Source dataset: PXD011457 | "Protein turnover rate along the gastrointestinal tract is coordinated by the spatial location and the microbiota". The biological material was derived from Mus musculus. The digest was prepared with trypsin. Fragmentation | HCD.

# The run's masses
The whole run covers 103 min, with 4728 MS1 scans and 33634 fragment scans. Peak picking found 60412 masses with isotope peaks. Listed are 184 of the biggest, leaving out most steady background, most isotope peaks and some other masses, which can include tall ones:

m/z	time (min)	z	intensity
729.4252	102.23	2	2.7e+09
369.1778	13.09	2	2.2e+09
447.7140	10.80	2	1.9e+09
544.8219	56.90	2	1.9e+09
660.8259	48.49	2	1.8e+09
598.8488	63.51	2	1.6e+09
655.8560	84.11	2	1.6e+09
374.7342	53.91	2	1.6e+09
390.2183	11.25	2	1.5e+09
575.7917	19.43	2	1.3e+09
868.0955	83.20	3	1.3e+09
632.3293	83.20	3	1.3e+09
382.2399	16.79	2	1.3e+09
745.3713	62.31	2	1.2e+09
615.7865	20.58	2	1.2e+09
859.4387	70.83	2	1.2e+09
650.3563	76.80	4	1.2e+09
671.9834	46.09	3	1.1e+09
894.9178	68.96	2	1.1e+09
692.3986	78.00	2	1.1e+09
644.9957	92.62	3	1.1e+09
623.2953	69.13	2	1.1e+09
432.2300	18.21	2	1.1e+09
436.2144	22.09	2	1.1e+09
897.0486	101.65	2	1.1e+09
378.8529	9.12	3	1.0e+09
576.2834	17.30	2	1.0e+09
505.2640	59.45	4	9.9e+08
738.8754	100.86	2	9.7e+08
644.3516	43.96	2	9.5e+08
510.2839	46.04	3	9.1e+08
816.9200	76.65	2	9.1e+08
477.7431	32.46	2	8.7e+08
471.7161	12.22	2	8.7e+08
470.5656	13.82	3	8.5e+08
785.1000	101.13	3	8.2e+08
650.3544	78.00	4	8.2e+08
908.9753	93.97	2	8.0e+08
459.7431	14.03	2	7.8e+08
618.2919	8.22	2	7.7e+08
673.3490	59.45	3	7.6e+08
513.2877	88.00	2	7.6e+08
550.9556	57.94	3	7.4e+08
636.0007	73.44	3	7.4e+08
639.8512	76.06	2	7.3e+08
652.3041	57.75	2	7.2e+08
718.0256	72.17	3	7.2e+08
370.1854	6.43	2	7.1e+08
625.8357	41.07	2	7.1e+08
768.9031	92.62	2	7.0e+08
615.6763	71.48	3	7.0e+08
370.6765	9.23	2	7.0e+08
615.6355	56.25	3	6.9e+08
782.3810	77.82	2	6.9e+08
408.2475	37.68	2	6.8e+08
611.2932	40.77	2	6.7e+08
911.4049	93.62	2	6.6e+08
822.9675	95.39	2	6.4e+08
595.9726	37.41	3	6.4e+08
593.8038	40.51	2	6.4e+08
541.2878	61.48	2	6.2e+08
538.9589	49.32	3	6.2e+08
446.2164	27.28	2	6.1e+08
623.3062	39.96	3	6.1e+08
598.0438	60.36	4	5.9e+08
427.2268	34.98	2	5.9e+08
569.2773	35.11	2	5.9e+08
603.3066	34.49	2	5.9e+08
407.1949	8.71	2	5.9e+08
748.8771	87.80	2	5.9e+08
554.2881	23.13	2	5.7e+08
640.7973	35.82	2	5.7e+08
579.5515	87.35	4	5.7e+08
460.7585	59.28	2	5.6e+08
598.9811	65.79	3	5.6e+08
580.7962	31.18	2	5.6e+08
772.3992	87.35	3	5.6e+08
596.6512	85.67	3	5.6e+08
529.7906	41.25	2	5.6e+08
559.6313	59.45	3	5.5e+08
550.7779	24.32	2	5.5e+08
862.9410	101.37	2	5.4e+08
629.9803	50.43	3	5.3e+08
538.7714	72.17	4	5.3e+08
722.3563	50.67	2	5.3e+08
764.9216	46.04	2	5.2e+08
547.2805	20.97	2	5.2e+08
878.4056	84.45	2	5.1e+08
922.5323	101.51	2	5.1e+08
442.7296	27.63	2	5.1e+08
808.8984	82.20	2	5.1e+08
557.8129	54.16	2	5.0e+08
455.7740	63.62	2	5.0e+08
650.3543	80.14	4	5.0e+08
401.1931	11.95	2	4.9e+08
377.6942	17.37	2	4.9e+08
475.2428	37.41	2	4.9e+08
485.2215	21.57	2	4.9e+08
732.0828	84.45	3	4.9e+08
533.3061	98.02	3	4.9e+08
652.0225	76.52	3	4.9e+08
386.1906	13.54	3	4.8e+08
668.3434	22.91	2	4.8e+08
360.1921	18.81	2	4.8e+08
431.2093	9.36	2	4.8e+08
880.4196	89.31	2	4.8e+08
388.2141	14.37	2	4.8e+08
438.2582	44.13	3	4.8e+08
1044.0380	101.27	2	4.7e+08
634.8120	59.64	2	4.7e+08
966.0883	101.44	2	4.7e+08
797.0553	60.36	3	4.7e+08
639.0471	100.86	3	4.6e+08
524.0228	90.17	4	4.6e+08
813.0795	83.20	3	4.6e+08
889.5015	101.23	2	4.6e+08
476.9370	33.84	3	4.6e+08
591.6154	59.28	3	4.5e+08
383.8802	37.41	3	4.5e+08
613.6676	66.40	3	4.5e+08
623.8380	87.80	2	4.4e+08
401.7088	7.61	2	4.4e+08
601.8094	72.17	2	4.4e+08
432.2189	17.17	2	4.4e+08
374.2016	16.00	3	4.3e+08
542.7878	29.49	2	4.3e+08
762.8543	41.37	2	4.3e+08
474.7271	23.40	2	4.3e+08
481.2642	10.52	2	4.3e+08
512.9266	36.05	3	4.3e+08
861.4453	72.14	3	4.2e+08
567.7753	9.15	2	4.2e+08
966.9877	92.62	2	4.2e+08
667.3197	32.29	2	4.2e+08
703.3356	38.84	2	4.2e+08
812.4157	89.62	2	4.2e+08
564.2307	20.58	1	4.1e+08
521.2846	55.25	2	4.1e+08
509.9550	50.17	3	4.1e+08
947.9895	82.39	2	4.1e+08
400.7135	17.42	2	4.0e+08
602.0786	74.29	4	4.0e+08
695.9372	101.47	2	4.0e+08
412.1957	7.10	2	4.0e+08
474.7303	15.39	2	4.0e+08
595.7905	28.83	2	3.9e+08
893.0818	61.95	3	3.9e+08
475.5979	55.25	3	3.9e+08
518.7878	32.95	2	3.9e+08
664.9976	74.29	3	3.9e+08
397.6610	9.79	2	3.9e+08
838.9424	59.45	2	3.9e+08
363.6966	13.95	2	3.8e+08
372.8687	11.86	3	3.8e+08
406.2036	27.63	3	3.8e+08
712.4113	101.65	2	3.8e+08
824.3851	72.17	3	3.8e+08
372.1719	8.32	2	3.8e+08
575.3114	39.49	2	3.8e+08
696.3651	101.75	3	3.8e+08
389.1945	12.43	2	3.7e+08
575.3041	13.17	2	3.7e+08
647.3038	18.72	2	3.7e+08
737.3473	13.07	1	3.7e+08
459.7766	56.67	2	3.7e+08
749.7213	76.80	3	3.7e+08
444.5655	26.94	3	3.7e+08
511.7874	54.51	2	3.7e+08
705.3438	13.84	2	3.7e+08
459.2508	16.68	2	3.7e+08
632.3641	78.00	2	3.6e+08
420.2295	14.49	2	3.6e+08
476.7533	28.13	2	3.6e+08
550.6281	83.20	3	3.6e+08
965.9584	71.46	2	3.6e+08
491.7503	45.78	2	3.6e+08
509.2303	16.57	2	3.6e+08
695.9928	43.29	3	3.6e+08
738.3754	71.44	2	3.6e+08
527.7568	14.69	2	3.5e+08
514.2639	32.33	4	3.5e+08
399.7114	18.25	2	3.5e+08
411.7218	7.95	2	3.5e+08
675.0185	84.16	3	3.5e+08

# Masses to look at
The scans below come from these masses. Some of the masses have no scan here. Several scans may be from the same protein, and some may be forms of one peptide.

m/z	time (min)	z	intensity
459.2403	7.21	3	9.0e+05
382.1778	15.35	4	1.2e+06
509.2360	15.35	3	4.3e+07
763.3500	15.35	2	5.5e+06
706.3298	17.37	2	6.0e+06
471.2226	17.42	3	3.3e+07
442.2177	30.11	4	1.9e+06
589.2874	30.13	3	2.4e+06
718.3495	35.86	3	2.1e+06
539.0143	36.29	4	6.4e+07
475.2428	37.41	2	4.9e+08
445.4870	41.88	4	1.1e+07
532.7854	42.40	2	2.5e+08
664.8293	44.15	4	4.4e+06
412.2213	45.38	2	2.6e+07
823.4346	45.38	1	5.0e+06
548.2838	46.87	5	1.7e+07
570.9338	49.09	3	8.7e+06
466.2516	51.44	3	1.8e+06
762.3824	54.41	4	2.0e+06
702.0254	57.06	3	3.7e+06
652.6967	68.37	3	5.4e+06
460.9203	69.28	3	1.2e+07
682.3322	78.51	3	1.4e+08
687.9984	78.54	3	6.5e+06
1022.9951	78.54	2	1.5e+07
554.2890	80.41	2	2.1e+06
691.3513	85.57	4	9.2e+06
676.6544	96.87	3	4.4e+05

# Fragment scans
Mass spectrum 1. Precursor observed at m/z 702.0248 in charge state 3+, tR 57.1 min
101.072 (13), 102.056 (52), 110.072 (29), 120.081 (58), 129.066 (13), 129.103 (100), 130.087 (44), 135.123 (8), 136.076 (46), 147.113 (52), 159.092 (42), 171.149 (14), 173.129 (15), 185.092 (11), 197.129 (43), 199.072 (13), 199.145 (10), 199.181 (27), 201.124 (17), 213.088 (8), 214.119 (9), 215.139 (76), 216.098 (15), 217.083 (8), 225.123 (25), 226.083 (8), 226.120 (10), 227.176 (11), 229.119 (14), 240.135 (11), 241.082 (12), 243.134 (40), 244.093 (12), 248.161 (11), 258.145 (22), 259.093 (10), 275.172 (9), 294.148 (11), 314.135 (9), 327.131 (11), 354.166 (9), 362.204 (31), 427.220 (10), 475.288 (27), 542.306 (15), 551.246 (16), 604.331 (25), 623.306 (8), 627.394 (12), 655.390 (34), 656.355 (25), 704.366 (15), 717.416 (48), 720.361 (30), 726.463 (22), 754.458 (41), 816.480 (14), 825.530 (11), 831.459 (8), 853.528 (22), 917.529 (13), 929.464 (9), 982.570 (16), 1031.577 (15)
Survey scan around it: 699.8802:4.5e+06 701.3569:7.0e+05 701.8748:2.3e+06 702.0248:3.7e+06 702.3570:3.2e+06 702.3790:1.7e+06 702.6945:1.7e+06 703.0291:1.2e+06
Peak assignments: Imm-Q at 101.07; Imm-E at 102.06; y1-H2O at 129.10; y1-NH3 at 130.09; y1 at 147.11; y2 at 294.15; b5 at 542.31; y5 at 623.31; a6 at 627.39; b6 at 655.39; y6 at 720.36; a7 at 726.46; b7 at 754.46; a8 at 825.53; b8 at 853.53; y9-CH4SO at 929.46; b9 at 982.57
Peptide candidates:
1. GRSQLIVVEEGSEPSELM(ox)K, very high
Source protein: Scinderin (Scin, Q60604)
Likely interfering peptide: ELENTVLELSQK (2+), giving b2 at 243.13; y2 at 275.17; y3 at 362.20; y4 at 475.29; y5 at 604.33; y6 at 717.42; y7 at 816.48; y8 at 917.53; y9 at 1031.58

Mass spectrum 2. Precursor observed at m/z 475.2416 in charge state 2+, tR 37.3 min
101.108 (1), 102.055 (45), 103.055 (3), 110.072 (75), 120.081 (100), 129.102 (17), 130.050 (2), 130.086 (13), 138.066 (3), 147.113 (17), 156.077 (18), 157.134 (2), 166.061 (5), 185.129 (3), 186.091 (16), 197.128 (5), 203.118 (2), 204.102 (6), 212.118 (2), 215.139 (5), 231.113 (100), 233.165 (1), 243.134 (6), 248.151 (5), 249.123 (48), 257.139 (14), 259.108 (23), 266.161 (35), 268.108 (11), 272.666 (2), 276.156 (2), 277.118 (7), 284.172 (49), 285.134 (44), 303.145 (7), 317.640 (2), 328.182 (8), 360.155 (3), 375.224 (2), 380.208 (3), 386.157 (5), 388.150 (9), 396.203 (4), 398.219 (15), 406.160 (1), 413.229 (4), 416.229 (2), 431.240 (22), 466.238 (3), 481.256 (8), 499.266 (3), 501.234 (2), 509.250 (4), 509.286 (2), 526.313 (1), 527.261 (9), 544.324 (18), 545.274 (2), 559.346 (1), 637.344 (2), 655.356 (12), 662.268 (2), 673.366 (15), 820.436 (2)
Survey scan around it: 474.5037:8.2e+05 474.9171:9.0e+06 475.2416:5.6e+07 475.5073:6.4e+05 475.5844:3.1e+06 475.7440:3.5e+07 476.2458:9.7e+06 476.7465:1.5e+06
Peak assignments: Imm-K at 101.11; a1 at 102.06; Imm-H at 110.07; Imm-F at 120.08; y1-H2O at 129.10; y1-NH3 at 130.09; y1 at 147.11; int EL-CO at 215.14; int EL at 243.13; a2 at 249.12; int FH-CO at 257.14; b2-H2O at 259.11; y2-H2O at 266.16; y4++ at 272.67; b2 at 277.12; y2 at 284.17; int FH at 285.13; y5-H2O++ at 328.18; b3-H2O at 388.15; int LFH at 398.22; b3 at 406.16; y3-H2O at 413.23; y3 at 431.24; precursor-H2O++ at 466.24; b4-H2O at 501.23; y4-H2O at 526.31; int ELFH at 527.26; y4 at 544.32; y5-H2O at 655.36; y5 at 673.37; y6 at 820.44
Peptide candidates:
1. EFELFHK, very high
Source protein: Sucrase-isomaltase, intestinal (Mgam, A0A571BF69)

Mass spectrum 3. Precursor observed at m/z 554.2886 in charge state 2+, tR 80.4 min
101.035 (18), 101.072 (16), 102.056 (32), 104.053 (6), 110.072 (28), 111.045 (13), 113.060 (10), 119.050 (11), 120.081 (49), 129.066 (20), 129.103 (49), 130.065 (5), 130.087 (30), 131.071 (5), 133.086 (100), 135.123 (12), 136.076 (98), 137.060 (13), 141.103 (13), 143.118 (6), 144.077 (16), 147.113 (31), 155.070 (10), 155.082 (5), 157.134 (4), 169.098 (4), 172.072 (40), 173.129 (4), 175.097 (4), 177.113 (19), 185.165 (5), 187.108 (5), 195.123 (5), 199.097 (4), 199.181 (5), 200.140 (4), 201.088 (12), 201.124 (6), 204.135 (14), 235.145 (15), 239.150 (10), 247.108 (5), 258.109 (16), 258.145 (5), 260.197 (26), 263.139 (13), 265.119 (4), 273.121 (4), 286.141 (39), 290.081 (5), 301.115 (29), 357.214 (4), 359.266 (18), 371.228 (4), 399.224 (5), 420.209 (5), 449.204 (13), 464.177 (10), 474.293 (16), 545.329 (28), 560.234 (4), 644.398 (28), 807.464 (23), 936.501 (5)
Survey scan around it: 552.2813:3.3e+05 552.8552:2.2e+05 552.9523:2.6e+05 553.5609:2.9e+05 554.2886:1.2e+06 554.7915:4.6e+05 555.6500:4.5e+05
Peak assignments: b1 at 101.04; Imm-E at 102.06; y1-H2O at 129.10; y1-NH3 at 130.09; Imm-Y at 136.08; a2 at 144.08; y1 at 147.11; b2 at 172.07; y2 at 260.20; a3 at 273.12; int VAD at 286.14; b3 at 301.12; y3 at 359.27; int ADVL at 399.22; int YVAD at 449.20; b4 at 464.18; y4 at 474.29; y5 at 545.33; y6 at 644.40; y7 at 807.46; y8 at 936.50
Peptide candidates:
1. (carb)-GAEYVADVLK, high
Source protein: Scinderin (Scin, Q60604)

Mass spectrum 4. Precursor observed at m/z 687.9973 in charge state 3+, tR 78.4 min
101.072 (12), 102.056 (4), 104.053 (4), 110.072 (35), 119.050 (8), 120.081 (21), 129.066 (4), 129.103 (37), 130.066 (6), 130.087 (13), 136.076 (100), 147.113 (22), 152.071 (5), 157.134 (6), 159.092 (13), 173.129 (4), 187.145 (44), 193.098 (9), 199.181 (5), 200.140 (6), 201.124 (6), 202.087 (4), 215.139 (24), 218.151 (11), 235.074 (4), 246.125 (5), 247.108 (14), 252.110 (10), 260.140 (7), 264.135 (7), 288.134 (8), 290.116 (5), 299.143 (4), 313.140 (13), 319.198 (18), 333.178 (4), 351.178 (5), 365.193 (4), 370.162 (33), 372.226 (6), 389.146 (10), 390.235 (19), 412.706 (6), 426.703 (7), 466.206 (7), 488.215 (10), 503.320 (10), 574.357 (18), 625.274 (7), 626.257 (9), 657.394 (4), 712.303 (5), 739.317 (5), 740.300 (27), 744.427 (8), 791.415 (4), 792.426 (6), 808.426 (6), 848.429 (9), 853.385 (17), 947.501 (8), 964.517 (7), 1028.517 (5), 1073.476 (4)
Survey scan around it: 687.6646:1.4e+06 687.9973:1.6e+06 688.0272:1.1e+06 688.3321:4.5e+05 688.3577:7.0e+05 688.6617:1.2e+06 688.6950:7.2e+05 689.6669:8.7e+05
Peak assignments: a1 at 101.07; Imm-M at 104.05; Imm-H at 110.07; y1-H2O at 129.10; y1-NH3 at 130.09; Imm-Y at 136.08; y1 at 147.11; y2-H2O at 200.14; y2-NH3 at 201.12; y2 at 218.15; int SM(ox) at 235.07; int HN at 252.11; a2 at 264.14; b5-H2O++ at 313.14; y3 at 319.20; int VHN at 351.18; int HNL at 365.19; b6-H2O++ at 370.16; y4-H2O at 372.23; b3-H2O at 389.15; y4 at 390.24; b7-H2O++ at 426.70; int DVHN at 466.21; b4-H2O at 488.22; y5 at 503.32; y6 at 574.36; b5-H2O at 625.27; b5-NH3 at 626.26; y7-CH4SO at 657.39; b6-H2O at 739.32; b6-NH3 at 740.30; y8-CH4SO at 744.43; y8 at 808.43; b7-NH3 at 853.39; y10-CH4SO at 964.52; y10 at 1028.52; b9-NH3 at 1073.48
Peptide candidates:
1. QYDVHNLYGYSM(ox)AIATAK picked at isotope +1, high
Source protein: Sucrase-isomaltase, intestinal (Mgam, A0A571BF69)

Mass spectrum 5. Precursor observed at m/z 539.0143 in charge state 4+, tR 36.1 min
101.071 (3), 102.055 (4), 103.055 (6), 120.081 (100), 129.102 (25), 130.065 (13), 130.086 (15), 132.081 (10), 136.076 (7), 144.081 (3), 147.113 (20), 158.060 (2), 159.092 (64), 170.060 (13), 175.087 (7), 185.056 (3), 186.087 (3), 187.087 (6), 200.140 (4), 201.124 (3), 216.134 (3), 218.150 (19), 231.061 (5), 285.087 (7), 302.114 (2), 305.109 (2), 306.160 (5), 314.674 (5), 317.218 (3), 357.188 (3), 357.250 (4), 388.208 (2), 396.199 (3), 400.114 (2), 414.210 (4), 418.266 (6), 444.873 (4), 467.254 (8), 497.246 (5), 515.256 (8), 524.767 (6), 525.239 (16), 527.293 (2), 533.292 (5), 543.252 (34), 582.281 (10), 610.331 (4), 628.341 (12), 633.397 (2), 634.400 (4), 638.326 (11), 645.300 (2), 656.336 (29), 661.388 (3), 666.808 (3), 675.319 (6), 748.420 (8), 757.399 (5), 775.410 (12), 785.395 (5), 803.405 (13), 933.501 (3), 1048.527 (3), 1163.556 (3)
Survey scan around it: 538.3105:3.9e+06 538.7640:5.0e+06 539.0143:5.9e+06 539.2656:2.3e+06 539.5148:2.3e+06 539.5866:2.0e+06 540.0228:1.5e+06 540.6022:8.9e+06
Peak assignments: Imm-Q at 101.07; a1 at 102.06; Imm-F at 120.08; y1-H2O at 129.10; y1-NH3 at 130.09; y1 at 147.11; Imm-W at 159.09; int GQ at 186.09; y2-H2O at 200.14; y2-NH3 at 201.12; int SK at 216.13; y2 at 218.15; int DD at 231.06; int WD at 302.11; y3 at 317.22; b3 at 357.19; b4-H2O at 396.20; b4 at 414.21; y4 at 418.27; y9++ at 467.25; a5 at 515.26; y10++ at 524.77; b5-H2O at 525.24; y5 at 533.29; b5 at 543.25; y11++ at 582.28; a6 at 628.34; b6-H2O at 638.33; b6 at 656.34; y6 at 661.39; y12-NH3++ at 666.81; y12++ at 675.32; y7 at 748.42; a7 at 775.41; b7-H2O at 785.40; b7 at 803.41; y9 at 933.50; y10 at 1048.53; y11 at 1163.56
Peptide candidates:
1. EARGELFWDDGQSKDTVAK picked at isotope +1, very high
Source protein: Sucrase-isomaltase, intestinal (Mgam, A0A571BF69)

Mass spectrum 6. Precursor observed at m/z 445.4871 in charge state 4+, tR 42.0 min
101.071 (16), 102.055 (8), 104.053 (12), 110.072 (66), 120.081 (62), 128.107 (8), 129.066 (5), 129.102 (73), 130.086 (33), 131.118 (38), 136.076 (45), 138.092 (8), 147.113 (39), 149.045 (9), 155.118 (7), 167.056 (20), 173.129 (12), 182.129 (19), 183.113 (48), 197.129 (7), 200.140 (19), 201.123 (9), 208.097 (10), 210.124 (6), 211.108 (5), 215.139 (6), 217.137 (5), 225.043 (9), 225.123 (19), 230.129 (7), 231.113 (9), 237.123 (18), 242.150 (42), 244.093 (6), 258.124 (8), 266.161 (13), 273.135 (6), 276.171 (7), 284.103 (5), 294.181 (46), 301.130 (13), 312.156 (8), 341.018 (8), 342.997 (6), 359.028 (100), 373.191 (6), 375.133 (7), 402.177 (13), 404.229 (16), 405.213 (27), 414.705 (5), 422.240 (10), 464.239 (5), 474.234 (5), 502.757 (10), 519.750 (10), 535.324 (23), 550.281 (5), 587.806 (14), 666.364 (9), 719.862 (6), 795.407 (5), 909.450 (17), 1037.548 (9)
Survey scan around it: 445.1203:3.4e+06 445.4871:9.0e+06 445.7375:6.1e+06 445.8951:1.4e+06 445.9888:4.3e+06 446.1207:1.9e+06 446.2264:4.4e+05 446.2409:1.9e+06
Peak assignments: Imm-Q at 101.07; Imm-E at 102.06; Imm-M at 104.05; Imm-H at 110.07; Imm-F at 120.08; y1-H2O at 129.10; y1-NH3 at 130.09; Imm-Y at 136.08; y1 at 147.11; int VT-CO at 173.13; int VT-H2O at 183.11; int VT at 201.12; b2-NH3 at 225.12; b2 at 242.15; int NE at 244.09; int HK at 266.16; int YH-CO at 273.14; y2-H2O at 276.17; y2 at 294.18; int YH at 301.13; int MLQ at 373.19; int NEM at 375.13; int TYH at 402.18; y3-H2O at 404.23; y3-NH3 at 405.21; y3 at 422.24; y4 at 535.32; y9++ at 587.81; y5 at 666.36; y11++ at 719.86; y6 at 795.41; y7 at 909.45; y8 at 1037.55
Peptide candidates:
1. LQVTYHKNEMLQFK, very high
Source protein: Sucrase-isomaltase, intestinal (Mgam, A0A571BF69)

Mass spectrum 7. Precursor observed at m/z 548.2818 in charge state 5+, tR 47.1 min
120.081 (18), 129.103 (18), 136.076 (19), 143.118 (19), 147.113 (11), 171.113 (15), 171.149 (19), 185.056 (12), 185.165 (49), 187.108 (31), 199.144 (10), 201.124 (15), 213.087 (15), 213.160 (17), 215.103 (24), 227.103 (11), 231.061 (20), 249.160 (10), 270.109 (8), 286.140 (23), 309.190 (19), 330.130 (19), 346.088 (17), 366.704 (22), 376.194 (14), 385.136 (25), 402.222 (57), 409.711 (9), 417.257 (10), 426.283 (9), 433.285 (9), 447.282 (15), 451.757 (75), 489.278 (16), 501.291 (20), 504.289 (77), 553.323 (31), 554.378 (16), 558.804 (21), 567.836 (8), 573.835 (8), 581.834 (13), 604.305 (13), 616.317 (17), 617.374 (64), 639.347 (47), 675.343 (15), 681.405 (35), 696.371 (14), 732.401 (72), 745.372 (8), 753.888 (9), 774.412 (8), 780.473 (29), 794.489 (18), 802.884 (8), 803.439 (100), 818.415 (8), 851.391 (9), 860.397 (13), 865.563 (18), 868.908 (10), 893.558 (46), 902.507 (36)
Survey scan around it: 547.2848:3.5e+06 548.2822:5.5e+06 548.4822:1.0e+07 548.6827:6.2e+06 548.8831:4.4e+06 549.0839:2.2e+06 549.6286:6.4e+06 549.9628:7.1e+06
Peak assignments: y1-H2O at 129.10; int LG-CO at 143.12; y1 at 147.11; int LG at 171.11; int VV-CO at 171.15; a2 at 185.17; int DV-CO at 187.11; int VV at 199.14; int IS at 201.12; int PD at 213.09; b2 at 213.16; int DV at 215.10; int PE at 227.10; int DD at 231.06; int PDG at 270.11; int VAD at 286.14; y5++ at 309.19; int DDV at 330.13; int DDD at 346.09; y6++ at 366.70; int PDGD at 385.14; y7++ at 402.22; y3 at 417.26; b4 at 426.28; b8++ at 447.28; y8++ at 451.76; y9++ at 501.29; y4 at 504.29; b10++ at 553.32; b5 at 554.38; y10++ at 558.80; b11++ at 581.83; y11++ at 616.32; y5 at 617.37; b12++ at 639.35; b13++ at 696.37; y6 at 732.40; b21+++ at 745.37; b14++ at 753.89; b7 at 780.47; b15-NH3++ at 802.88; y7 at 803.44; b16-NH3++ at 860.40; a8 at 865.56; b16++ at 868.91; b8 at 893.56; y8 at 902.51
Peptide candidates:
1. VLGRKPELPDGDNDDDVVADISNRK, very high
Source protein: Scinderin (Scin, Q60604)

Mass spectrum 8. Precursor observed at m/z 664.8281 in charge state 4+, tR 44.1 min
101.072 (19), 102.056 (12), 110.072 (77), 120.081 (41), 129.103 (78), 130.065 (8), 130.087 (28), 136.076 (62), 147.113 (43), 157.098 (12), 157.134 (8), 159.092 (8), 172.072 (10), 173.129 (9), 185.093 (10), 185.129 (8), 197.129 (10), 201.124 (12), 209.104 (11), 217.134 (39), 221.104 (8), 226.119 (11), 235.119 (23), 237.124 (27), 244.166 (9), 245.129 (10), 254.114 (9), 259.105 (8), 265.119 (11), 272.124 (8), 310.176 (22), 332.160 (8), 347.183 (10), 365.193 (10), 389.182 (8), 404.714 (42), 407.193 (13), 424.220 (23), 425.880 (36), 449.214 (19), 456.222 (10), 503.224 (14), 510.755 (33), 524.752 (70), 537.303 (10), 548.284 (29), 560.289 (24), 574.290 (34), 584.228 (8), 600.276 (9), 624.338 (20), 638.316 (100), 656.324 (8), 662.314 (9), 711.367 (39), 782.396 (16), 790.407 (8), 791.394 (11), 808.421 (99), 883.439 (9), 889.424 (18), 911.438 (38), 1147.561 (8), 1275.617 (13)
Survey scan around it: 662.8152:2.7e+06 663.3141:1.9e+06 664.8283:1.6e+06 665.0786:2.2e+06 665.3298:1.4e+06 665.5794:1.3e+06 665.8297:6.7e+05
Peak assignments: Imm-Q at 101.07; Imm-E at 102.06; Imm-H at 110.07; Imm-F at 120.08; y1-H2O at 129.10; y1-NH3 at 130.09; Imm-Y at 136.08; y1 at 147.11; int PS-CO at 157.10; int GN at 172.07; int SL-CO at 173.13; int PS at 185.09; int VP at 197.13; int SL at 201.12; int PF-CO at 217.13; int QP at 226.12; int PH at 235.12; int PF at 245.13; int PSS-H2O at 254.11; int SGN at 259.11; int PSS at 272.12; y2 at 310.18; int PFS at 332.16; y6-H2O++ at 347.18; int HVQ at 365.19; int PFSG at 389.18; y7++ at 404.71; y3-NH3 at 407.19; y3 at 424.22; b10+++ at 425.88; b3 at 449.21; b7++ at 456.22; int PFSGN at 503.22; b8++ at 524.75; y4 at 537.30; b4 at 548.28; b9++ at 574.29; y5 at 624.34; b10++ at 638.32; int PSSLNY at 662.31; y6 at 711.37; b6 at 782.40; y7-H2O at 790.41; y7-NH3 at 791.39; y7 at 808.42; a7 at 883.44; b15++ at 889.42; b7 at 911.44; b9 at 1147.56; b10 at 1275.62
Peptide candidates:
1. RYEVPHEHVQPFSGNAPSSLNYK, very high
Source protein: Sucrase-isomaltase, intestinal (Mgam, A0A571BF69)

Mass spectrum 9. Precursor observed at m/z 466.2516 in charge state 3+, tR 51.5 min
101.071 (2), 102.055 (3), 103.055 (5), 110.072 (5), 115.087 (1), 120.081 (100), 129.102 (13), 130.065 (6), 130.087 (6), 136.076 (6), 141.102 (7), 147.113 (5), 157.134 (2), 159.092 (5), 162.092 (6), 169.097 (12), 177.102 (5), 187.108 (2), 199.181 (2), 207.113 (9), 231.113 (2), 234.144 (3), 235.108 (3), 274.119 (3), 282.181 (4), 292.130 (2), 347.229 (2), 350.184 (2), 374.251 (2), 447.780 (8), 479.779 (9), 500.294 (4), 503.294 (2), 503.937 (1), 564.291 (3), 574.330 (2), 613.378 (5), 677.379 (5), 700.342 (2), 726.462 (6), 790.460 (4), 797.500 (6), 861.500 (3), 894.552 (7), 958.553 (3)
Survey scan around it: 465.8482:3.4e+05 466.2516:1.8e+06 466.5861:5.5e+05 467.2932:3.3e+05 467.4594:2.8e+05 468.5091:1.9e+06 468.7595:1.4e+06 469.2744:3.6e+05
Peak assignments: Imm-F at 120.08; y1-H2O at 129.10; y1-NH3 at 130.09; int PA-CO at 141.10; y1 at 147.11; int PA at 169.10; a2 at 207.11; b2 at 235.11; b3-H2O at 274.12; int PAL at 282.18; b3 at 292.13; y8-CH4SO++ at 447.78; y8++ at 479.78; y4-CH4SO at 500.29; y4 at 564.29; y5-CH4SO at 613.38; y5 at 677.38; y6-CH4SO at 726.46; y6 at 790.46; y7-CH4SO at 797.50; y7 at 861.50; y8-CH4SO at 894.55; y8 at 958.55
Peptide candidates:
1. FSGFPALINRM(ox)K, very high
Source protein: Sucrase-isomaltase, intestinal (Mgam, A0A571BF69)

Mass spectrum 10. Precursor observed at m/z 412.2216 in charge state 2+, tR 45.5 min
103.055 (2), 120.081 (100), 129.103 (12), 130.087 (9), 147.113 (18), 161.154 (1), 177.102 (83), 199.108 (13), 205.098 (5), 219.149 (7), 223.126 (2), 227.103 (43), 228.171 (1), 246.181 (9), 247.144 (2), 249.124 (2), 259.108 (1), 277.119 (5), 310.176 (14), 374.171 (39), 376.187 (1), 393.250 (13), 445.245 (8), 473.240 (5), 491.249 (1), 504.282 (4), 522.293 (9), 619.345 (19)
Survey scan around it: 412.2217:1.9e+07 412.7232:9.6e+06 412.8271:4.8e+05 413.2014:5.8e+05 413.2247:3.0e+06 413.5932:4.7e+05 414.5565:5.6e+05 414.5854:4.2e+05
Peak assignments: Imm-F at 120.08; y1-H2O at 129.10; y1-NH3 at 130.09; y1 at 147.11; a2 at 177.10; int PE-CO at 199.11; b2 at 205.10; int FV-CO at 219.15; int PE at 227.10; y2-H2O at 228.17; y2 at 246.18; int FV at 247.14; int EF-CO at 249.12; int EF-H2O at 259.11; int EF at 277.12; y5++ at 310.18; int FPE at 374.17; int EFV at 376.19; y3 at 393.25; int PEFV at 473.24; y4-H2O at 504.28; y4 at 522.29; y5 at 619.35
Peptide candidates:
1. GFPEFVK, very high
Source protein: Sucrase-isomaltase, intestinal (Mgam, A0A571BF69)

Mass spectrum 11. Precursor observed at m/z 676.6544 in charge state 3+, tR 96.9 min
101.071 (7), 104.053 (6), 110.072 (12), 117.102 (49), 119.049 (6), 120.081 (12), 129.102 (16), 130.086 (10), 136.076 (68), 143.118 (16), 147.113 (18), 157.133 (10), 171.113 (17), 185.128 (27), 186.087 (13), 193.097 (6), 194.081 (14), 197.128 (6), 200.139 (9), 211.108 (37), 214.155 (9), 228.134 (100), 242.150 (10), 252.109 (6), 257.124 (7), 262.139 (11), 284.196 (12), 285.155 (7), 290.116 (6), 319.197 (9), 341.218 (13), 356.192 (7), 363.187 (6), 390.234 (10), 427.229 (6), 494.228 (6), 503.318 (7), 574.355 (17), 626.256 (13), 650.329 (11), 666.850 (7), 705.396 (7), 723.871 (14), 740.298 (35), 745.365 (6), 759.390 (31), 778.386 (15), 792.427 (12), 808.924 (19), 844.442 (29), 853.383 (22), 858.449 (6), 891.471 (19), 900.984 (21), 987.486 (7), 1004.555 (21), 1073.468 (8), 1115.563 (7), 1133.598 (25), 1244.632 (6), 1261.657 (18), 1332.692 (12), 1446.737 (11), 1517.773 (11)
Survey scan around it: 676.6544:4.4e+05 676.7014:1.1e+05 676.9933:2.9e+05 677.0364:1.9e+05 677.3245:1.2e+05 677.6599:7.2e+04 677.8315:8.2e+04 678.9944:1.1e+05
Peak assignments: Imm-Q at 101.07; Imm-M at 104.05; Imm-H at 110.07; y1-H2O at 129.10; y1-NH3 at 130.09; Imm-Y at 136.08; y1 at 147.11; y2-H2O at 200.14; int SMA at 290.12; y3 at 319.20; y4 at 390.23; y5 at 503.32; y6 at 574.36; b5 at 626.26; y7 at 705.40; b6 at 740.30; y8 at 792.43; b7 at 853.38; b9 at 1073.47
Peptide candidates:
1. (pyro)-QYDVHNLYGYSMAIATAK, very high
Source protein: Sucrase-isomaltase, intestinal (Mgam, A0A571BF69)

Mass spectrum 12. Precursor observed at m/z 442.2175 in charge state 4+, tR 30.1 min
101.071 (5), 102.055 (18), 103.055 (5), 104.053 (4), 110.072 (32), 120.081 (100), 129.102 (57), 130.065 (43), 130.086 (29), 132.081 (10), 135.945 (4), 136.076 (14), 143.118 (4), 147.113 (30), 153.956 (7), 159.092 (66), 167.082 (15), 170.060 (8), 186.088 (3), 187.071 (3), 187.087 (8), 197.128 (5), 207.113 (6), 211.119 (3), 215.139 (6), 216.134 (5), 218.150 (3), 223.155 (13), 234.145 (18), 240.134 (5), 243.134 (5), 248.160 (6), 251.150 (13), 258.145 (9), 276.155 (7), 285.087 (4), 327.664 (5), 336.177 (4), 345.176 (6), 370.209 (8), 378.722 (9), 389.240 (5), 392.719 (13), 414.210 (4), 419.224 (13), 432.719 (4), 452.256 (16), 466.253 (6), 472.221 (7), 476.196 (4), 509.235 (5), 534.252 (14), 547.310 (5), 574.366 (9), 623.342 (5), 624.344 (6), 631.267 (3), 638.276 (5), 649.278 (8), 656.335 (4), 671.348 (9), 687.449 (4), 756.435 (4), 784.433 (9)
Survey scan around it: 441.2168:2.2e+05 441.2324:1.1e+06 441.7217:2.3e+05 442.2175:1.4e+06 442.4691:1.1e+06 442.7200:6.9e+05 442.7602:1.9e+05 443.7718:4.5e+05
Peak assignments: Imm-Q at 101.07; Imm-E at 102.06; Imm-F at 120.08; y1-H2O at 129.10; y1-NH3 at 130.09; y1 at 147.11; Imm-W at 159.09; int GQ at 186.09; int GE at 187.07; int EL-CO at 215.14; y2-H2O at 216.13; y2 at 234.15; b2-H2O at 240.13; int EL at 243.13; b2 at 258.15; b6-NH3++ at 327.66; b6++ at 336.18; y3-NH3 at 345.18; b7++ at 392.72; int EARG at 414.21; y4 at 419.22; b8++ at 466.25; y5 at 534.25; y6-H2O at 631.27; y6 at 649.28; b6 at 671.35; a7 at 756.44; b7 at 784.43
Peptide candidates:
1. KEARGELFWDDGQSK, very high
Source protein: Sucrase-isomaltase, intestinal (Mgam, A0A571BF69)

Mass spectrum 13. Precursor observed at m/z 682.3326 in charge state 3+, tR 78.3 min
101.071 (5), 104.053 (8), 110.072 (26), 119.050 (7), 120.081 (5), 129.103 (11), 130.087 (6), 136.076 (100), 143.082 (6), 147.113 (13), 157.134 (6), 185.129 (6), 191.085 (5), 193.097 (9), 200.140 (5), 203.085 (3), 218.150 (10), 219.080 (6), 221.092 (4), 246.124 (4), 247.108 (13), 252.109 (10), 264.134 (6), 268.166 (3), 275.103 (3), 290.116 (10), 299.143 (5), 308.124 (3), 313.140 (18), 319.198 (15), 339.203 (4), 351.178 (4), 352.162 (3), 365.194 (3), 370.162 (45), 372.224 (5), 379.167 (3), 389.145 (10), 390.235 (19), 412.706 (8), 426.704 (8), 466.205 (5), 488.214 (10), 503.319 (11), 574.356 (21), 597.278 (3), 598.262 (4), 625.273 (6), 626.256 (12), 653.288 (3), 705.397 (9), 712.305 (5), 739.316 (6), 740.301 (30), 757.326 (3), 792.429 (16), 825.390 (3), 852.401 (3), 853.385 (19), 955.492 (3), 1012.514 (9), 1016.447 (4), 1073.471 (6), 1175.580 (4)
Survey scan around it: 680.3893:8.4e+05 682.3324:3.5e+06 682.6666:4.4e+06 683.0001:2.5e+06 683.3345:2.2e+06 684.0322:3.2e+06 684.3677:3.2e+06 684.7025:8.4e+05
Against scan 11, the neutral mass is about 17.03 Da heavier. The peaks in common include scan 11's y1, y3, y4, y5, y6, y7 and y8. Shifted by that mass: that scan's b6 to 757.33.
Peak assignments: a1 at 101.07; Imm-M at 104.05; Imm-H at 110.07; y1-H2O at 129.10; y1-NH3 at 130.09; Imm-Y at 136.08; y1 at 147.11; int AI-CO at 157.13; int AI at 185.13; int SM-CO at 191.09; int YG-CO at 193.10; y2-H2O at 200.14; int MA at 203.09; y2 at 218.15; int SM at 219.08; int YG at 221.09; int HN at 252.11; a2 at 264.13; b2-NH3 at 275.10; int SMA at 290.12; int GYS at 308.12; b5-H2O++ at 313.14; y3 at 319.20; int VHN at 351.18; int DVH at 352.16; int HNL at 365.19; b6-H2O++ at 370.16; y4-H2O at 372.22; b6++ at 379.17; b3-H2O at 389.15; y4 at 390.24; b7-H2O++ at 426.70; int DVHN at 466.21; b4-H2O at 488.21; y5 at 503.32; y6 at 574.36; b5-H2O at 625.27; b5-NH3 at 626.26; y7 at 705.40; b6-H2O at 739.32; b6-NH3 at 740.30; b6 at 757.33; y8 at 792.43; b7-H2O at 852.40; b7-NH3 at 853.39; y9 at 955.49; y10 at 1012.51; b8-NH3 at 1016.45; b9-NH3 at 1073.47; y11 at 1175.58
Peptide candidates:
1. QYDVHNLYGYSMAIATAK, very high
Source protein: Sucrase-isomaltase, intestinal (Mgam, A0A571BF69)

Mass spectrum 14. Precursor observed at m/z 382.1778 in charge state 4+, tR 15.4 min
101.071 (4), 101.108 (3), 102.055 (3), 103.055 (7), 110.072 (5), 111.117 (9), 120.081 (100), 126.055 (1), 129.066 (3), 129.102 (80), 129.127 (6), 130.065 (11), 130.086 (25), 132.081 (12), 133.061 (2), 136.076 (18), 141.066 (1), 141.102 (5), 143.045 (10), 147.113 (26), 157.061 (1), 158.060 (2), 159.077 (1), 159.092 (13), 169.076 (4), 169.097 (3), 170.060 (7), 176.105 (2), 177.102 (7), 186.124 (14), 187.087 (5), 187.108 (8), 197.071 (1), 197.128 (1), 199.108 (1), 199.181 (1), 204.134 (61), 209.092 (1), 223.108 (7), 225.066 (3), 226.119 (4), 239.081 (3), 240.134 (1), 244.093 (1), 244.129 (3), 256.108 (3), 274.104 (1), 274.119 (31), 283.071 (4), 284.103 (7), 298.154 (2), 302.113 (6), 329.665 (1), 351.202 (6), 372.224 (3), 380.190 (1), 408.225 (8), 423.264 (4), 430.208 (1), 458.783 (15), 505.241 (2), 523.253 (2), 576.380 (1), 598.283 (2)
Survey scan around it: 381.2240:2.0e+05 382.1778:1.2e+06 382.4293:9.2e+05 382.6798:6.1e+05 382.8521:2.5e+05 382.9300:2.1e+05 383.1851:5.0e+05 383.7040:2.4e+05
Peak assignments: Imm-Q at 101.07; Imm-K at 101.11; Imm-F at 120.08; y1-H2O at 129.10; y1-NH3 at 130.09; y1 at 147.11; Imm-W at 159.09; y3++ at 176.11; y2-H2O at 186.12; y2-NH3 at 187.11; y2 at 204.13; int DQ at 244.09; int KD at 244.13; a2 at 274.12; b2-H2O at 284.10; b2 at 302.11; y3 at 351.20; int KDK at 372.22; y4 at 408.23; b3 at 430.21; y5-H2O at 505.24; y5 at 523.25
Peptide candidates:
1. DWKDKDQSDGFGK, very high
Source protein: Scinderin (Scin, Q60604)

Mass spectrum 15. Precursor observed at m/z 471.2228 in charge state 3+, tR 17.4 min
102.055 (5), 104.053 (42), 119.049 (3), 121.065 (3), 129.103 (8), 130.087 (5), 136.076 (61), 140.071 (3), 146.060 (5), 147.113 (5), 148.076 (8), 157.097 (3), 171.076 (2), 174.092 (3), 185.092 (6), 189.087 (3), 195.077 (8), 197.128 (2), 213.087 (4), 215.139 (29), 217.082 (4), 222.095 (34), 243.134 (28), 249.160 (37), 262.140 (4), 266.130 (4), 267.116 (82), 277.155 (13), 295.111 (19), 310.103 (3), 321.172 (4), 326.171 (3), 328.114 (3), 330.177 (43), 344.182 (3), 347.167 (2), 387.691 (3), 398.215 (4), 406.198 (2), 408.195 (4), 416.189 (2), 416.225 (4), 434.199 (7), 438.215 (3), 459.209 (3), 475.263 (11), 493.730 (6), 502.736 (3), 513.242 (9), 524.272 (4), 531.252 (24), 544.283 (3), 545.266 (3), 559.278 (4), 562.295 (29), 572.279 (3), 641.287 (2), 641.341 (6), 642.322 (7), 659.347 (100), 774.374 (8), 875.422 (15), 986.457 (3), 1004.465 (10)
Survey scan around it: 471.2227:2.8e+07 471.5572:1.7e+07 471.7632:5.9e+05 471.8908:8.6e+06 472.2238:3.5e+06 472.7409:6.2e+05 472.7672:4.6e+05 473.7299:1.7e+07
Peak assignments: Imm-E at 102.06; Imm-M at 104.05; y1-H2O at 129.10; y1-NH3 at 130.09; Imm-Y at 136.08; y1 at 147.11; int PS-CO at 157.10; int PS at 185.09; int TD-CO at 189.09; int DP at 213.09; int LE-CO at 215.14; int TD at 217.08; int LE at 243.13; int YL-CO at 249.16; y2 at 262.14; a2 at 267.12; int YL at 277.16; b2 at 295.11; y6-H2O++ at 321.17; int LET-H2O at 326.17; y6++ at 330.18; int LET at 344.18; y7++ at 387.69; int PSGR at 398.22; int YLE at 406.20; b3 at 408.20; int SGRD at 416.19; y8++ at 438.22; int LETD at 459.21; y4 at 475.26; y9-H2O++ at 493.73; y9++ at 502.74; int PSGRD at 513.24; y5-H2O at 544.28; y5-NH3 at 545.27; y10++ at 559.28; y5 at 562.30; y6-H2O at 641.34; y6-NH3 at 642.32; y6 at 659.35; y7 at 774.37; y8 at 875.42; y9-H2O at 986.46; y9 at 1004.47
Peptide candidates:
1. MYLETDPSGRDK, very high
Source protein: Scinderin (Scin, Q60604)

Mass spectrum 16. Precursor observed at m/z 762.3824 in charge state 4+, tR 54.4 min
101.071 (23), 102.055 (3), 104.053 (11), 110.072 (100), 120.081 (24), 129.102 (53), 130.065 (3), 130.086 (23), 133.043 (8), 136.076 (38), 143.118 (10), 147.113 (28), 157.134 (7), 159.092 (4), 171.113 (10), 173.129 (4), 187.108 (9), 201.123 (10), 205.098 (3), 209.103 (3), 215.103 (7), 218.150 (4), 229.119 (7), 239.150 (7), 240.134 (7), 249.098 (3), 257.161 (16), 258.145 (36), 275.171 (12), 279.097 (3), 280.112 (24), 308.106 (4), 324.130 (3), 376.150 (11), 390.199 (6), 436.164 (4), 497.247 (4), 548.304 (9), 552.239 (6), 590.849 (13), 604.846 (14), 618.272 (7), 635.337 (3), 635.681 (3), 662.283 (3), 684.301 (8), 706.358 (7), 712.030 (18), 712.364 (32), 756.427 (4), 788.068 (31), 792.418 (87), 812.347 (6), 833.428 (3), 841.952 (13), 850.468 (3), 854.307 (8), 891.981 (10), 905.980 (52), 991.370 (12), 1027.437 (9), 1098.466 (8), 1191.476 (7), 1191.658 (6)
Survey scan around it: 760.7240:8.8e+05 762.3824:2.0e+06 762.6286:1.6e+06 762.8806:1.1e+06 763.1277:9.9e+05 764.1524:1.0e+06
Peak assignments: Imm-Q at 101.07; Imm-E at 102.06; Imm-M at 104.05; Imm-H at 110.07; y1-H2O at 129.10; y1-NH3 at 130.09; Imm-Y at 136.08; a2 at 143.12; y1 at 147.11; b2 at 171.11; int DV-CO at 187.11; int VE-CO at 201.12; int HA at 209.10; int DV at 215.10; int VE at 229.12; y2-H2O at 257.16; y2-NH3 at 258.15; y2 at 275.17; int YD at 279.10; int HAD at 324.13; int PYD at 376.15; y3 at 390.20; b10++ at 548.30; b11++ at 604.85; y10++ at 618.27; y5 at 684.30; b19+++ at 712.03; b19+++ M+1 at 712.36; b21+++ at 788.07; b14++ at 792.42; b15++ at 841.95; b16++ at 905.98; y8 at 1027.44; y9 at 1098.47; b11-NH3 at 1191.66
Peptide candidates:
1. AVVERNRAAQLPYDVQHADIDYMDQK picked at isotope +1, high
Source protein: Sucrase-isomaltase, intestinal (Mgam, A0A571BF69)

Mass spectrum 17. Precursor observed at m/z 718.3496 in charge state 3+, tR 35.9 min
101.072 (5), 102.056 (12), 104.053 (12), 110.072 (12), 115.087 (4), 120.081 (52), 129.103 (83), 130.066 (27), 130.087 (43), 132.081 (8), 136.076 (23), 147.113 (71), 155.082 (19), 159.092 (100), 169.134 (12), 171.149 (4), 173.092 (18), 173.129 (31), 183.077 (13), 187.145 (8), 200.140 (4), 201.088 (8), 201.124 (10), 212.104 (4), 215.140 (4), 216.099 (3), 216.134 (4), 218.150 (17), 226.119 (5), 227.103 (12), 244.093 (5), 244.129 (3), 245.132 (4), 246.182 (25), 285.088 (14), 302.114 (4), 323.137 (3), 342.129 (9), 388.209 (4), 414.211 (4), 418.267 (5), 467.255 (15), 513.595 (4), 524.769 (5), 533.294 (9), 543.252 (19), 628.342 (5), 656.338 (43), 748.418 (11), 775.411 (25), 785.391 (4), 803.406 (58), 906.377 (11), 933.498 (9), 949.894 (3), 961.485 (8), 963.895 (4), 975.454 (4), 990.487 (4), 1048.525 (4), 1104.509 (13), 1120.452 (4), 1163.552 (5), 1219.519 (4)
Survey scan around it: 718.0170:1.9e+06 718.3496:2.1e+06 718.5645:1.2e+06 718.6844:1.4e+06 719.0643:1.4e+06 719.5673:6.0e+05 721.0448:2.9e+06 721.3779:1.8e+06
Peak assignments: Imm-Q at 101.07; a1 at 102.06; Imm-F at 120.08; y1-H2O at 129.10; y1-NH3 at 130.09; y1 at 147.11; Imm-W at 159.09; a2 at 173.09; b2-H2O at 183.08; y2-H2O at 200.14; b2 at 201.09; y2-NH3 at 201.12; int QS at 216.10; int SK at 216.13; y2 at 218.15; int KD at 244.13; int WD at 302.11; b4 at 414.21; y4 at 418.27; y9++ at 467.26; y10++ at 524.77; y5 at 533.29; b5 at 543.25; a6 at 628.34; b6 at 656.34; y7 at 748.42; a7 at 775.41; b7-H2O at 785.39; b7 at 803.41; y9 at 933.50; y10 at 1048.53; b9 at 1104.51; y11 at 1163.55
Peptide candidates:
1. EARGELFWDDGQSKDTVAK picked at isotope +1, very high
Source protein: Sucrase-isomaltase, intestinal (Mgam, A0A571BF69)

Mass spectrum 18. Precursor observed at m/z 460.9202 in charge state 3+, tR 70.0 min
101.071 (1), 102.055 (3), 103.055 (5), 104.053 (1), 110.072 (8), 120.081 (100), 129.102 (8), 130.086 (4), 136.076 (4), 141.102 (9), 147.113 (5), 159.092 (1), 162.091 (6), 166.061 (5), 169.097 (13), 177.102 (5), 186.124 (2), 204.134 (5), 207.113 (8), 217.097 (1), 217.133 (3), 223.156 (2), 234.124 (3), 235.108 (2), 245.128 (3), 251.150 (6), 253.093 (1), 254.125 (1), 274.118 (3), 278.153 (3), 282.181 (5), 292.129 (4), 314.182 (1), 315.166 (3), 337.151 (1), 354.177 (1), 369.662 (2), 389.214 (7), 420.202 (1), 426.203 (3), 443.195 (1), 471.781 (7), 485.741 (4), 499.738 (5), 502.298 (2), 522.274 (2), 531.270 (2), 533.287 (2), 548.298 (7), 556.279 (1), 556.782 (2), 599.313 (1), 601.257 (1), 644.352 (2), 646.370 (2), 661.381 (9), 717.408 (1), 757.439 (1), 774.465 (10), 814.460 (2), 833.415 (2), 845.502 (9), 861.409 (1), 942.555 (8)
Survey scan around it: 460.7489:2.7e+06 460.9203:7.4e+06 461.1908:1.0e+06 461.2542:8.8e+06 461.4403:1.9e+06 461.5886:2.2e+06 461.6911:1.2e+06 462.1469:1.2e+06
Relative to scan 9, the neutral mass is about 15.99 Da lighter. Shared peaks include scan 9's b2, b3 and y1. Moved by the same mass: scan 9's y4 to 548.30, y5 to 661.38, y6 to 774.47, y7 to 845.50, y8 to 942.56.
Peak assignments: Imm-M at 104.05; Imm-F at 120.08; y1-H2O at 129.10; y1-NH3 at 130.09; int PA-CO at 141.10; y1 at 147.11; int PA at 169.10; a2 at 207.11; b2-H2O at 217.10; int FP-CO at 217.13; b2 at 235.11; int FP at 245.13; b3-H2O at 274.12; y2 at 278.15; int PAL at 282.18; b3 at 292.13; y8++ at 471.78; y4-NH3 at 531.27; y4 at 548.30; y5-NH3 at 644.35; y5 at 661.38; y6-NH3 at 757.44; y6 at 774.47; y7 at 845.50; y8 at 942.56
Peptide candidates:
1. FSGFPALINRMK, very high
Source protein: Sucrase-isomaltase, intestinal (Mgam, A0A571BF69)

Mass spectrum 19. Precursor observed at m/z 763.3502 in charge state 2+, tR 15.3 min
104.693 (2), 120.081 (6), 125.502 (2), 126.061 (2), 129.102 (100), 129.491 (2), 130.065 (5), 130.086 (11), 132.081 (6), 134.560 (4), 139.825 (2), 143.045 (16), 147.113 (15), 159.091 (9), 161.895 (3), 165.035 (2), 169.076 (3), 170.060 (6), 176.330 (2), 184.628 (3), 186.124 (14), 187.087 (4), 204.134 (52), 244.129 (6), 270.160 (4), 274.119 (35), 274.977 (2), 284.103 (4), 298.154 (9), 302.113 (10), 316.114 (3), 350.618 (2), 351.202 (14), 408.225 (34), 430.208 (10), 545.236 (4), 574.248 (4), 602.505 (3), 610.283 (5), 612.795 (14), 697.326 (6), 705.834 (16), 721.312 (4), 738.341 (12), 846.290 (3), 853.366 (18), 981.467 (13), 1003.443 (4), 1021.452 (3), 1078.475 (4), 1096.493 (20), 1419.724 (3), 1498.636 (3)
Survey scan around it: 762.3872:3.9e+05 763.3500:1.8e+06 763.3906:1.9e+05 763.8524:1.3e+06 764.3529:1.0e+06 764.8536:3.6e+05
Same neutral mass as scan 14, in a different charge state and at about the same time. Recurring here: scan 14's b2, b3, y1, y2, y3 and y4.
Peak assignments: Imm-F at 120.08; y1-H2O at 129.10; y1-NH3 at 130.09; y1 at 147.11; Imm-W at 159.09; y2-H2O at 186.12; y2 at 204.13; int KD at 244.13; a2 at 274.12; b2-H2O at 284.10; b2 at 302.11; y3 at 351.20; y4 at 408.23; b3 at 430.21; b4 at 545.24; y6 at 610.28; y11++ at 612.80; y12-NH3++ at 697.33; y12++ at 705.83; y7-NH3 at 721.31; y7 at 738.34; y8 at 853.37; y9 at 981.47; b8 at 1003.44; y10-H2O at 1078.48; y10 at 1096.49
Peptide candidates:
1. DWKDKDQSDGFGK, very high
Source protein: Scinderin (Scin, Q60604)

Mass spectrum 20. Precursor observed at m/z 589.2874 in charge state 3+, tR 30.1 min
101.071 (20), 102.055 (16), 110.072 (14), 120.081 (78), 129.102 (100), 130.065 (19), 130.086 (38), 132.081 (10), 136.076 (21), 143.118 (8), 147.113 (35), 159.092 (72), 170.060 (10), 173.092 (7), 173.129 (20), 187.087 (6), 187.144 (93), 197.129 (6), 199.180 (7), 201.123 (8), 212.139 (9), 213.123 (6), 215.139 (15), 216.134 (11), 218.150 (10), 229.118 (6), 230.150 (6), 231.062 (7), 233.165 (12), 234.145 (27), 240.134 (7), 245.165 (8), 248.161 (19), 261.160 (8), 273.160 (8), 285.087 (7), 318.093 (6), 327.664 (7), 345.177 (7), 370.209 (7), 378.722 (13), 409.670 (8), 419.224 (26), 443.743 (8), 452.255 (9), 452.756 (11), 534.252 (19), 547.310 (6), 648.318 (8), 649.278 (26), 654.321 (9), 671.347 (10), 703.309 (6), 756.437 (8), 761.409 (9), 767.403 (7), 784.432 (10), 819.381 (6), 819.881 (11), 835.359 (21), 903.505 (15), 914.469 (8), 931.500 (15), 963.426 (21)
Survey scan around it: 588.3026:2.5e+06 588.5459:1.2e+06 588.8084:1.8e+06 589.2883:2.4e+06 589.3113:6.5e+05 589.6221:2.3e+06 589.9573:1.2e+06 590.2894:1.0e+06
The same neutral mass as scan 12, in a different charge state and at about the same time. The peaks in common include scan 12's b6, b7, y1, y2, y4, y5 and y6.
Peak assignments: Imm-Q at 101.07; Imm-E at 102.06; Imm-F at 120.08; y1-H2O at 129.10; y1-NH3 at 130.09; y1 at 147.11; Imm-W at 159.09; y3-NH3++ at 173.09; y2-H2O at 216.13; a2 at 230.15; int DD at 231.06; int LF-CO at 233.17; y2 at 234.15; b2-H2O at 240.13; int LF at 261.16; b6-NH3++ at 327.66; y3-NH3 at 345.18; y7-NH3++ at 409.67; y4 at 419.22; y5 at 534.25; y6 at 649.28; b6-NH3 at 654.32; b6 at 671.35; a7 at 756.44; b7-NH3 at 767.40; b7 at 784.43; y14++ at 819.38; y14++ M+1 at 819.88; y7 at 835.36; a8 at 903.51; b8-NH3 at 914.47; b8 at 931.50
Peptide candidates:
1. KEARGELFWDDGQSK, very high
Source protein: Sucrase-isomaltase, intestinal (Mgam, A0A571BF69)

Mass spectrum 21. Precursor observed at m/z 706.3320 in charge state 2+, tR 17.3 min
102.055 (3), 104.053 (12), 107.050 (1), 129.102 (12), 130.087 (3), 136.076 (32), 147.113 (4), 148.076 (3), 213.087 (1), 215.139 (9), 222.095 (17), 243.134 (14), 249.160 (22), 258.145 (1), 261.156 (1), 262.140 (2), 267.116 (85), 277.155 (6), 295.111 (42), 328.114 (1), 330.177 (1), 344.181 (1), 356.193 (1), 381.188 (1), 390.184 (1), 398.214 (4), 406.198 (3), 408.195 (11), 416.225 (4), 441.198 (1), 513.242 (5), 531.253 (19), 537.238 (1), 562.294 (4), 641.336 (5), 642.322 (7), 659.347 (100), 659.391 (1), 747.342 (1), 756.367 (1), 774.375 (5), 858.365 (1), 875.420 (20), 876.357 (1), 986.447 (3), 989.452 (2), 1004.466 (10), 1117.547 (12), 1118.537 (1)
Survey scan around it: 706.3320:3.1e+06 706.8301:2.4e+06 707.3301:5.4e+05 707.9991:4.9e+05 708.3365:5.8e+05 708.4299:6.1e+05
Same neutral mass as scan 15, at another charge and at about the same time. The peaks in common include that scan's y1, y2, y5, y6, y6++, y7, y8 and y9.
Peak assignments: Imm-E at 102.06; Imm-M at 104.05; y1-H2O at 129.10; y1-NH3 at 130.09; Imm-Y at 136.08; y1 at 147.11; int DP at 213.09; int LE-CO at 215.14; int LE at 243.13; int YL-CO at 249.16; y2 at 262.14; a2 at 267.12; int YL at 277.16; b2 at 295.11; y6++ at 330.18; int LET at 344.18; b3-H2O at 390.18; int PSGR at 398.21; int YLE at 406.20; b3 at 408.20; int PSGRD at 513.24; b4 at 537.24; y5 at 562.29; y6-H2O at 641.34; y6-NH3 at 642.32; y6 at 659.35; y7-H2O at 756.37; y7 at 774.38; y8 at 875.42; y9-H2O at 986.45; y9 at 1004.47; y10 at 1117.55
Peptide candidates:
1. MYLETDPSGRDK, very high
Source protein: Scinderin (Scin, Q60604)

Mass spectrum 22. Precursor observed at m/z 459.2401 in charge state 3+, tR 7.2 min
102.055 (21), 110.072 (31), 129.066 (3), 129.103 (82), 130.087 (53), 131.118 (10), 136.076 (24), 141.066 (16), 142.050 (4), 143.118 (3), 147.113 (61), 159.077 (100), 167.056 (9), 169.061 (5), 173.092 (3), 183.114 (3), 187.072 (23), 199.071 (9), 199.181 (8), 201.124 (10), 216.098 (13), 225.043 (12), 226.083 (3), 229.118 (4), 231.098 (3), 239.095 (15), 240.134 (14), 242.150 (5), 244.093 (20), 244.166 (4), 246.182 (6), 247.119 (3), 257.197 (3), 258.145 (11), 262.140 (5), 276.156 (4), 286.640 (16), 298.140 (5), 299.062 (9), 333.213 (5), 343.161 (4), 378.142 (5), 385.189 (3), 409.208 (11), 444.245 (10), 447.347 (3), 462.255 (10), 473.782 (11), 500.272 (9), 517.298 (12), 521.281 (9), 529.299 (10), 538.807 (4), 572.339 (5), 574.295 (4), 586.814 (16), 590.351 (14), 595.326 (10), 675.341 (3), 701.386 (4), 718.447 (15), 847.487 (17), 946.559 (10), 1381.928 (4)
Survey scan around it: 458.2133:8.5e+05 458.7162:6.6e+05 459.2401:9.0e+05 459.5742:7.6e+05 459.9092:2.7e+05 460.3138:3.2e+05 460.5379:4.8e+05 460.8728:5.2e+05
Peak assignments: Imm-E at 102.06; y1-H2O at 129.10; y1-NH3 at 130.09; y1 at 147.11; a2 at 159.08; b2-H2O at 169.06; b2 at 187.07; int EV-CO at 201.12; int NE-CO at 216.10; int NE-H2O at 226.08; int EV at 229.12; int EK-H2O at 240.13; int NE at 244.09; y2 at 246.18; int KK at 257.20; int EK at 258.15; y3 at 333.21; int NEV at 343.16; y4-H2O at 444.25; y4 at 462.26; y8++ at 473.78; y9-H2O++ at 529.30; y5-H2O at 572.34; y10-NH3++ at 586.81; y5 at 590.35; y10++ at 595.33; y6 at 718.45; y7 at 847.49; y8 at 946.56
Peptide candidates:
1. DANEVEKKESVK, very high
Source protein: Scinderin (Scin, Q60604)

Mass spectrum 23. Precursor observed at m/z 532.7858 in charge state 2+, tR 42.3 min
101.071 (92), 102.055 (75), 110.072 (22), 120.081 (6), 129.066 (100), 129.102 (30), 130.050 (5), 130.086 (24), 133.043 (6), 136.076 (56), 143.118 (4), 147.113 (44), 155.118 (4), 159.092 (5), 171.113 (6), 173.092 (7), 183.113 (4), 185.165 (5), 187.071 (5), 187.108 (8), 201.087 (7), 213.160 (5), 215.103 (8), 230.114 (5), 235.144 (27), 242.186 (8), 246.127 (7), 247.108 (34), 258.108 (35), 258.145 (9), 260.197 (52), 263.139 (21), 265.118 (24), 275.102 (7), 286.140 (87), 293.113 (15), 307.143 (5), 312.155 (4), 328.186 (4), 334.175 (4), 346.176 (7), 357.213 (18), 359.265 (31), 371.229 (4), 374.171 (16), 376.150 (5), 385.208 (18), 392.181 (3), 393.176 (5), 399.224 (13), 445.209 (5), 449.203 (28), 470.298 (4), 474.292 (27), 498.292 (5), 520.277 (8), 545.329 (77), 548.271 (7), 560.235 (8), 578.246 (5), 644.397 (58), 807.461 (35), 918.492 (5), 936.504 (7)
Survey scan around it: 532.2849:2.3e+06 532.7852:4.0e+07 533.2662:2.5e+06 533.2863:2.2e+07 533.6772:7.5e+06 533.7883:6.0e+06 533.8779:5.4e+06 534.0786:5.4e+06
Against scan 3, the neutral mass is about 43.01 Da lighter. The peaks in common include scan 3's y1, y2, y3, y4, y5, y6, y7 and y8. Moved by the same mass: that scan's b2 to 129.07, b3 to 258.11.
Peak assignments: a2 at 101.07; Imm-E at 102.06; b2 at 129.07; y1-H2O at 129.10; y1-NH3 at 130.09; Imm-Y at 136.08; int VA-CO at 143.12; y1 at 147.11; int VA at 171.11; int AE-CO at 173.09; int VL-CO at 185.17; int AD at 187.07; int DV-CO at 187.11; int AE at 201.09; int VL at 213.16; int DV at 215.10; a3 at 230.11; int YV-CO at 235.14; y2-H2O at 242.19; b3 at 258.11; y2 at 260.20; int YV at 263.14; int EY-CO at 265.12; int EY-H2O at 275.10; int VAD at 286.14; int EY at 293.11; int DVL at 328.19; int YVA at 334.18; y3 at 359.27; int EYV-H2O at 374.17; int VADV at 385.21; int EYV at 392.18; int ADVL at 399.22; int YVAD at 449.20; y4 at 474.29; y5 at 545.33; y6 at 644.40; y7 at 807.46; y8-H2O at 918.49; y8 at 936.50
Peptide candidates:
1. GAEYVADVLK, very high
Source protein: Scinderin (Scin, Q60604)

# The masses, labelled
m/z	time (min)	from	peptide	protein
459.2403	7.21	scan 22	DANEVEKKESVK	Scin
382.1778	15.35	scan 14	DWKDKDQSDGFGK	Scin
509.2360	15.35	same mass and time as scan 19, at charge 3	DWKDKDQSDGFGK	Scin
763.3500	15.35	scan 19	DWKDKDQSDGFGK	Scin
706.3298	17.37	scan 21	MYLETDPSGRDK	Scin
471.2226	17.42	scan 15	MYLETDPSGRDK	Scin
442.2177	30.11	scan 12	KEARGELFWDDGQSK	Mgam
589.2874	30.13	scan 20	KEARGELFWDDGQSK	Mgam
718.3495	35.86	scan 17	EARGELFWDDGQSKDTVAK picked at isotope +1	Mgam
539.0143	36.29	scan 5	EARGELFWDDGQSKDTVAK picked at isotope +1	Mgam
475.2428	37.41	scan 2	EFELFHK	Mgam
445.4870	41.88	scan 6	LQVTYHKNEMLQFK	Mgam
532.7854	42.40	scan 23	GAEYVADVLK	Scin
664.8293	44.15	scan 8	RYEVPHEHVQPFSGNAPSSLNYK	Mgam
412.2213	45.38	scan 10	GFPEFVK	Mgam
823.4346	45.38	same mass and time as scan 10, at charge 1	GFPEFVK	Mgam
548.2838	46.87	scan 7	VLGRKPELPDGDNDDDVVADISNRK	Scin
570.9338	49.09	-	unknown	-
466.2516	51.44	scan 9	FSGFPALINRM(ox)K	Mgam
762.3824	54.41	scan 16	AVVERNRAAQLPYDVQHADIDYMDQK picked at isotope +1	Mgam
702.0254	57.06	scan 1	GRSQLIVVEEGSEPSELM(ox)K	Scin
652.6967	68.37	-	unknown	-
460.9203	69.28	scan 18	FSGFPALINRMK	Mgam
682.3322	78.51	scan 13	QYDVHNLYGYSMAIATAK	Mgam
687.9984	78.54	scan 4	QYDVHNLYGYSM(ox)AIATAK picked at isotope +1	Mgam
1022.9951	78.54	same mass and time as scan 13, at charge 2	QYDVHNLYGYSMAIATAK	Mgam
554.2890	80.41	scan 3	(carb)-GAEYVADVLK	Scin
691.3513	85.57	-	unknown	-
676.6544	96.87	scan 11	(pyro)-QYDVHNLYGYSMAIATAK	Mgam

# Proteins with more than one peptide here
- Scans 1, 3, 7, 14, 15, 19, 21, 22 and 23: 6 peptides of Scinderin (Scin, Q60604). These scans cover residues 204-247, 346-358, 565-574, 661-672 and 676-687 of its 715 residues.
- Scans 2, 4, 5, 6, 8, 9, 10, 11, 12, 13, 16, 17, 18 and 20: 9 peptides of Sucrase-isomaltase, intestinal (Mgam, A0A571BF69). These scans cover residues 168-190, 369-394, 406-412, 487-493, 553-570, 1014-1027, 1269-1280 and 1717-1736 of its 3616 residues.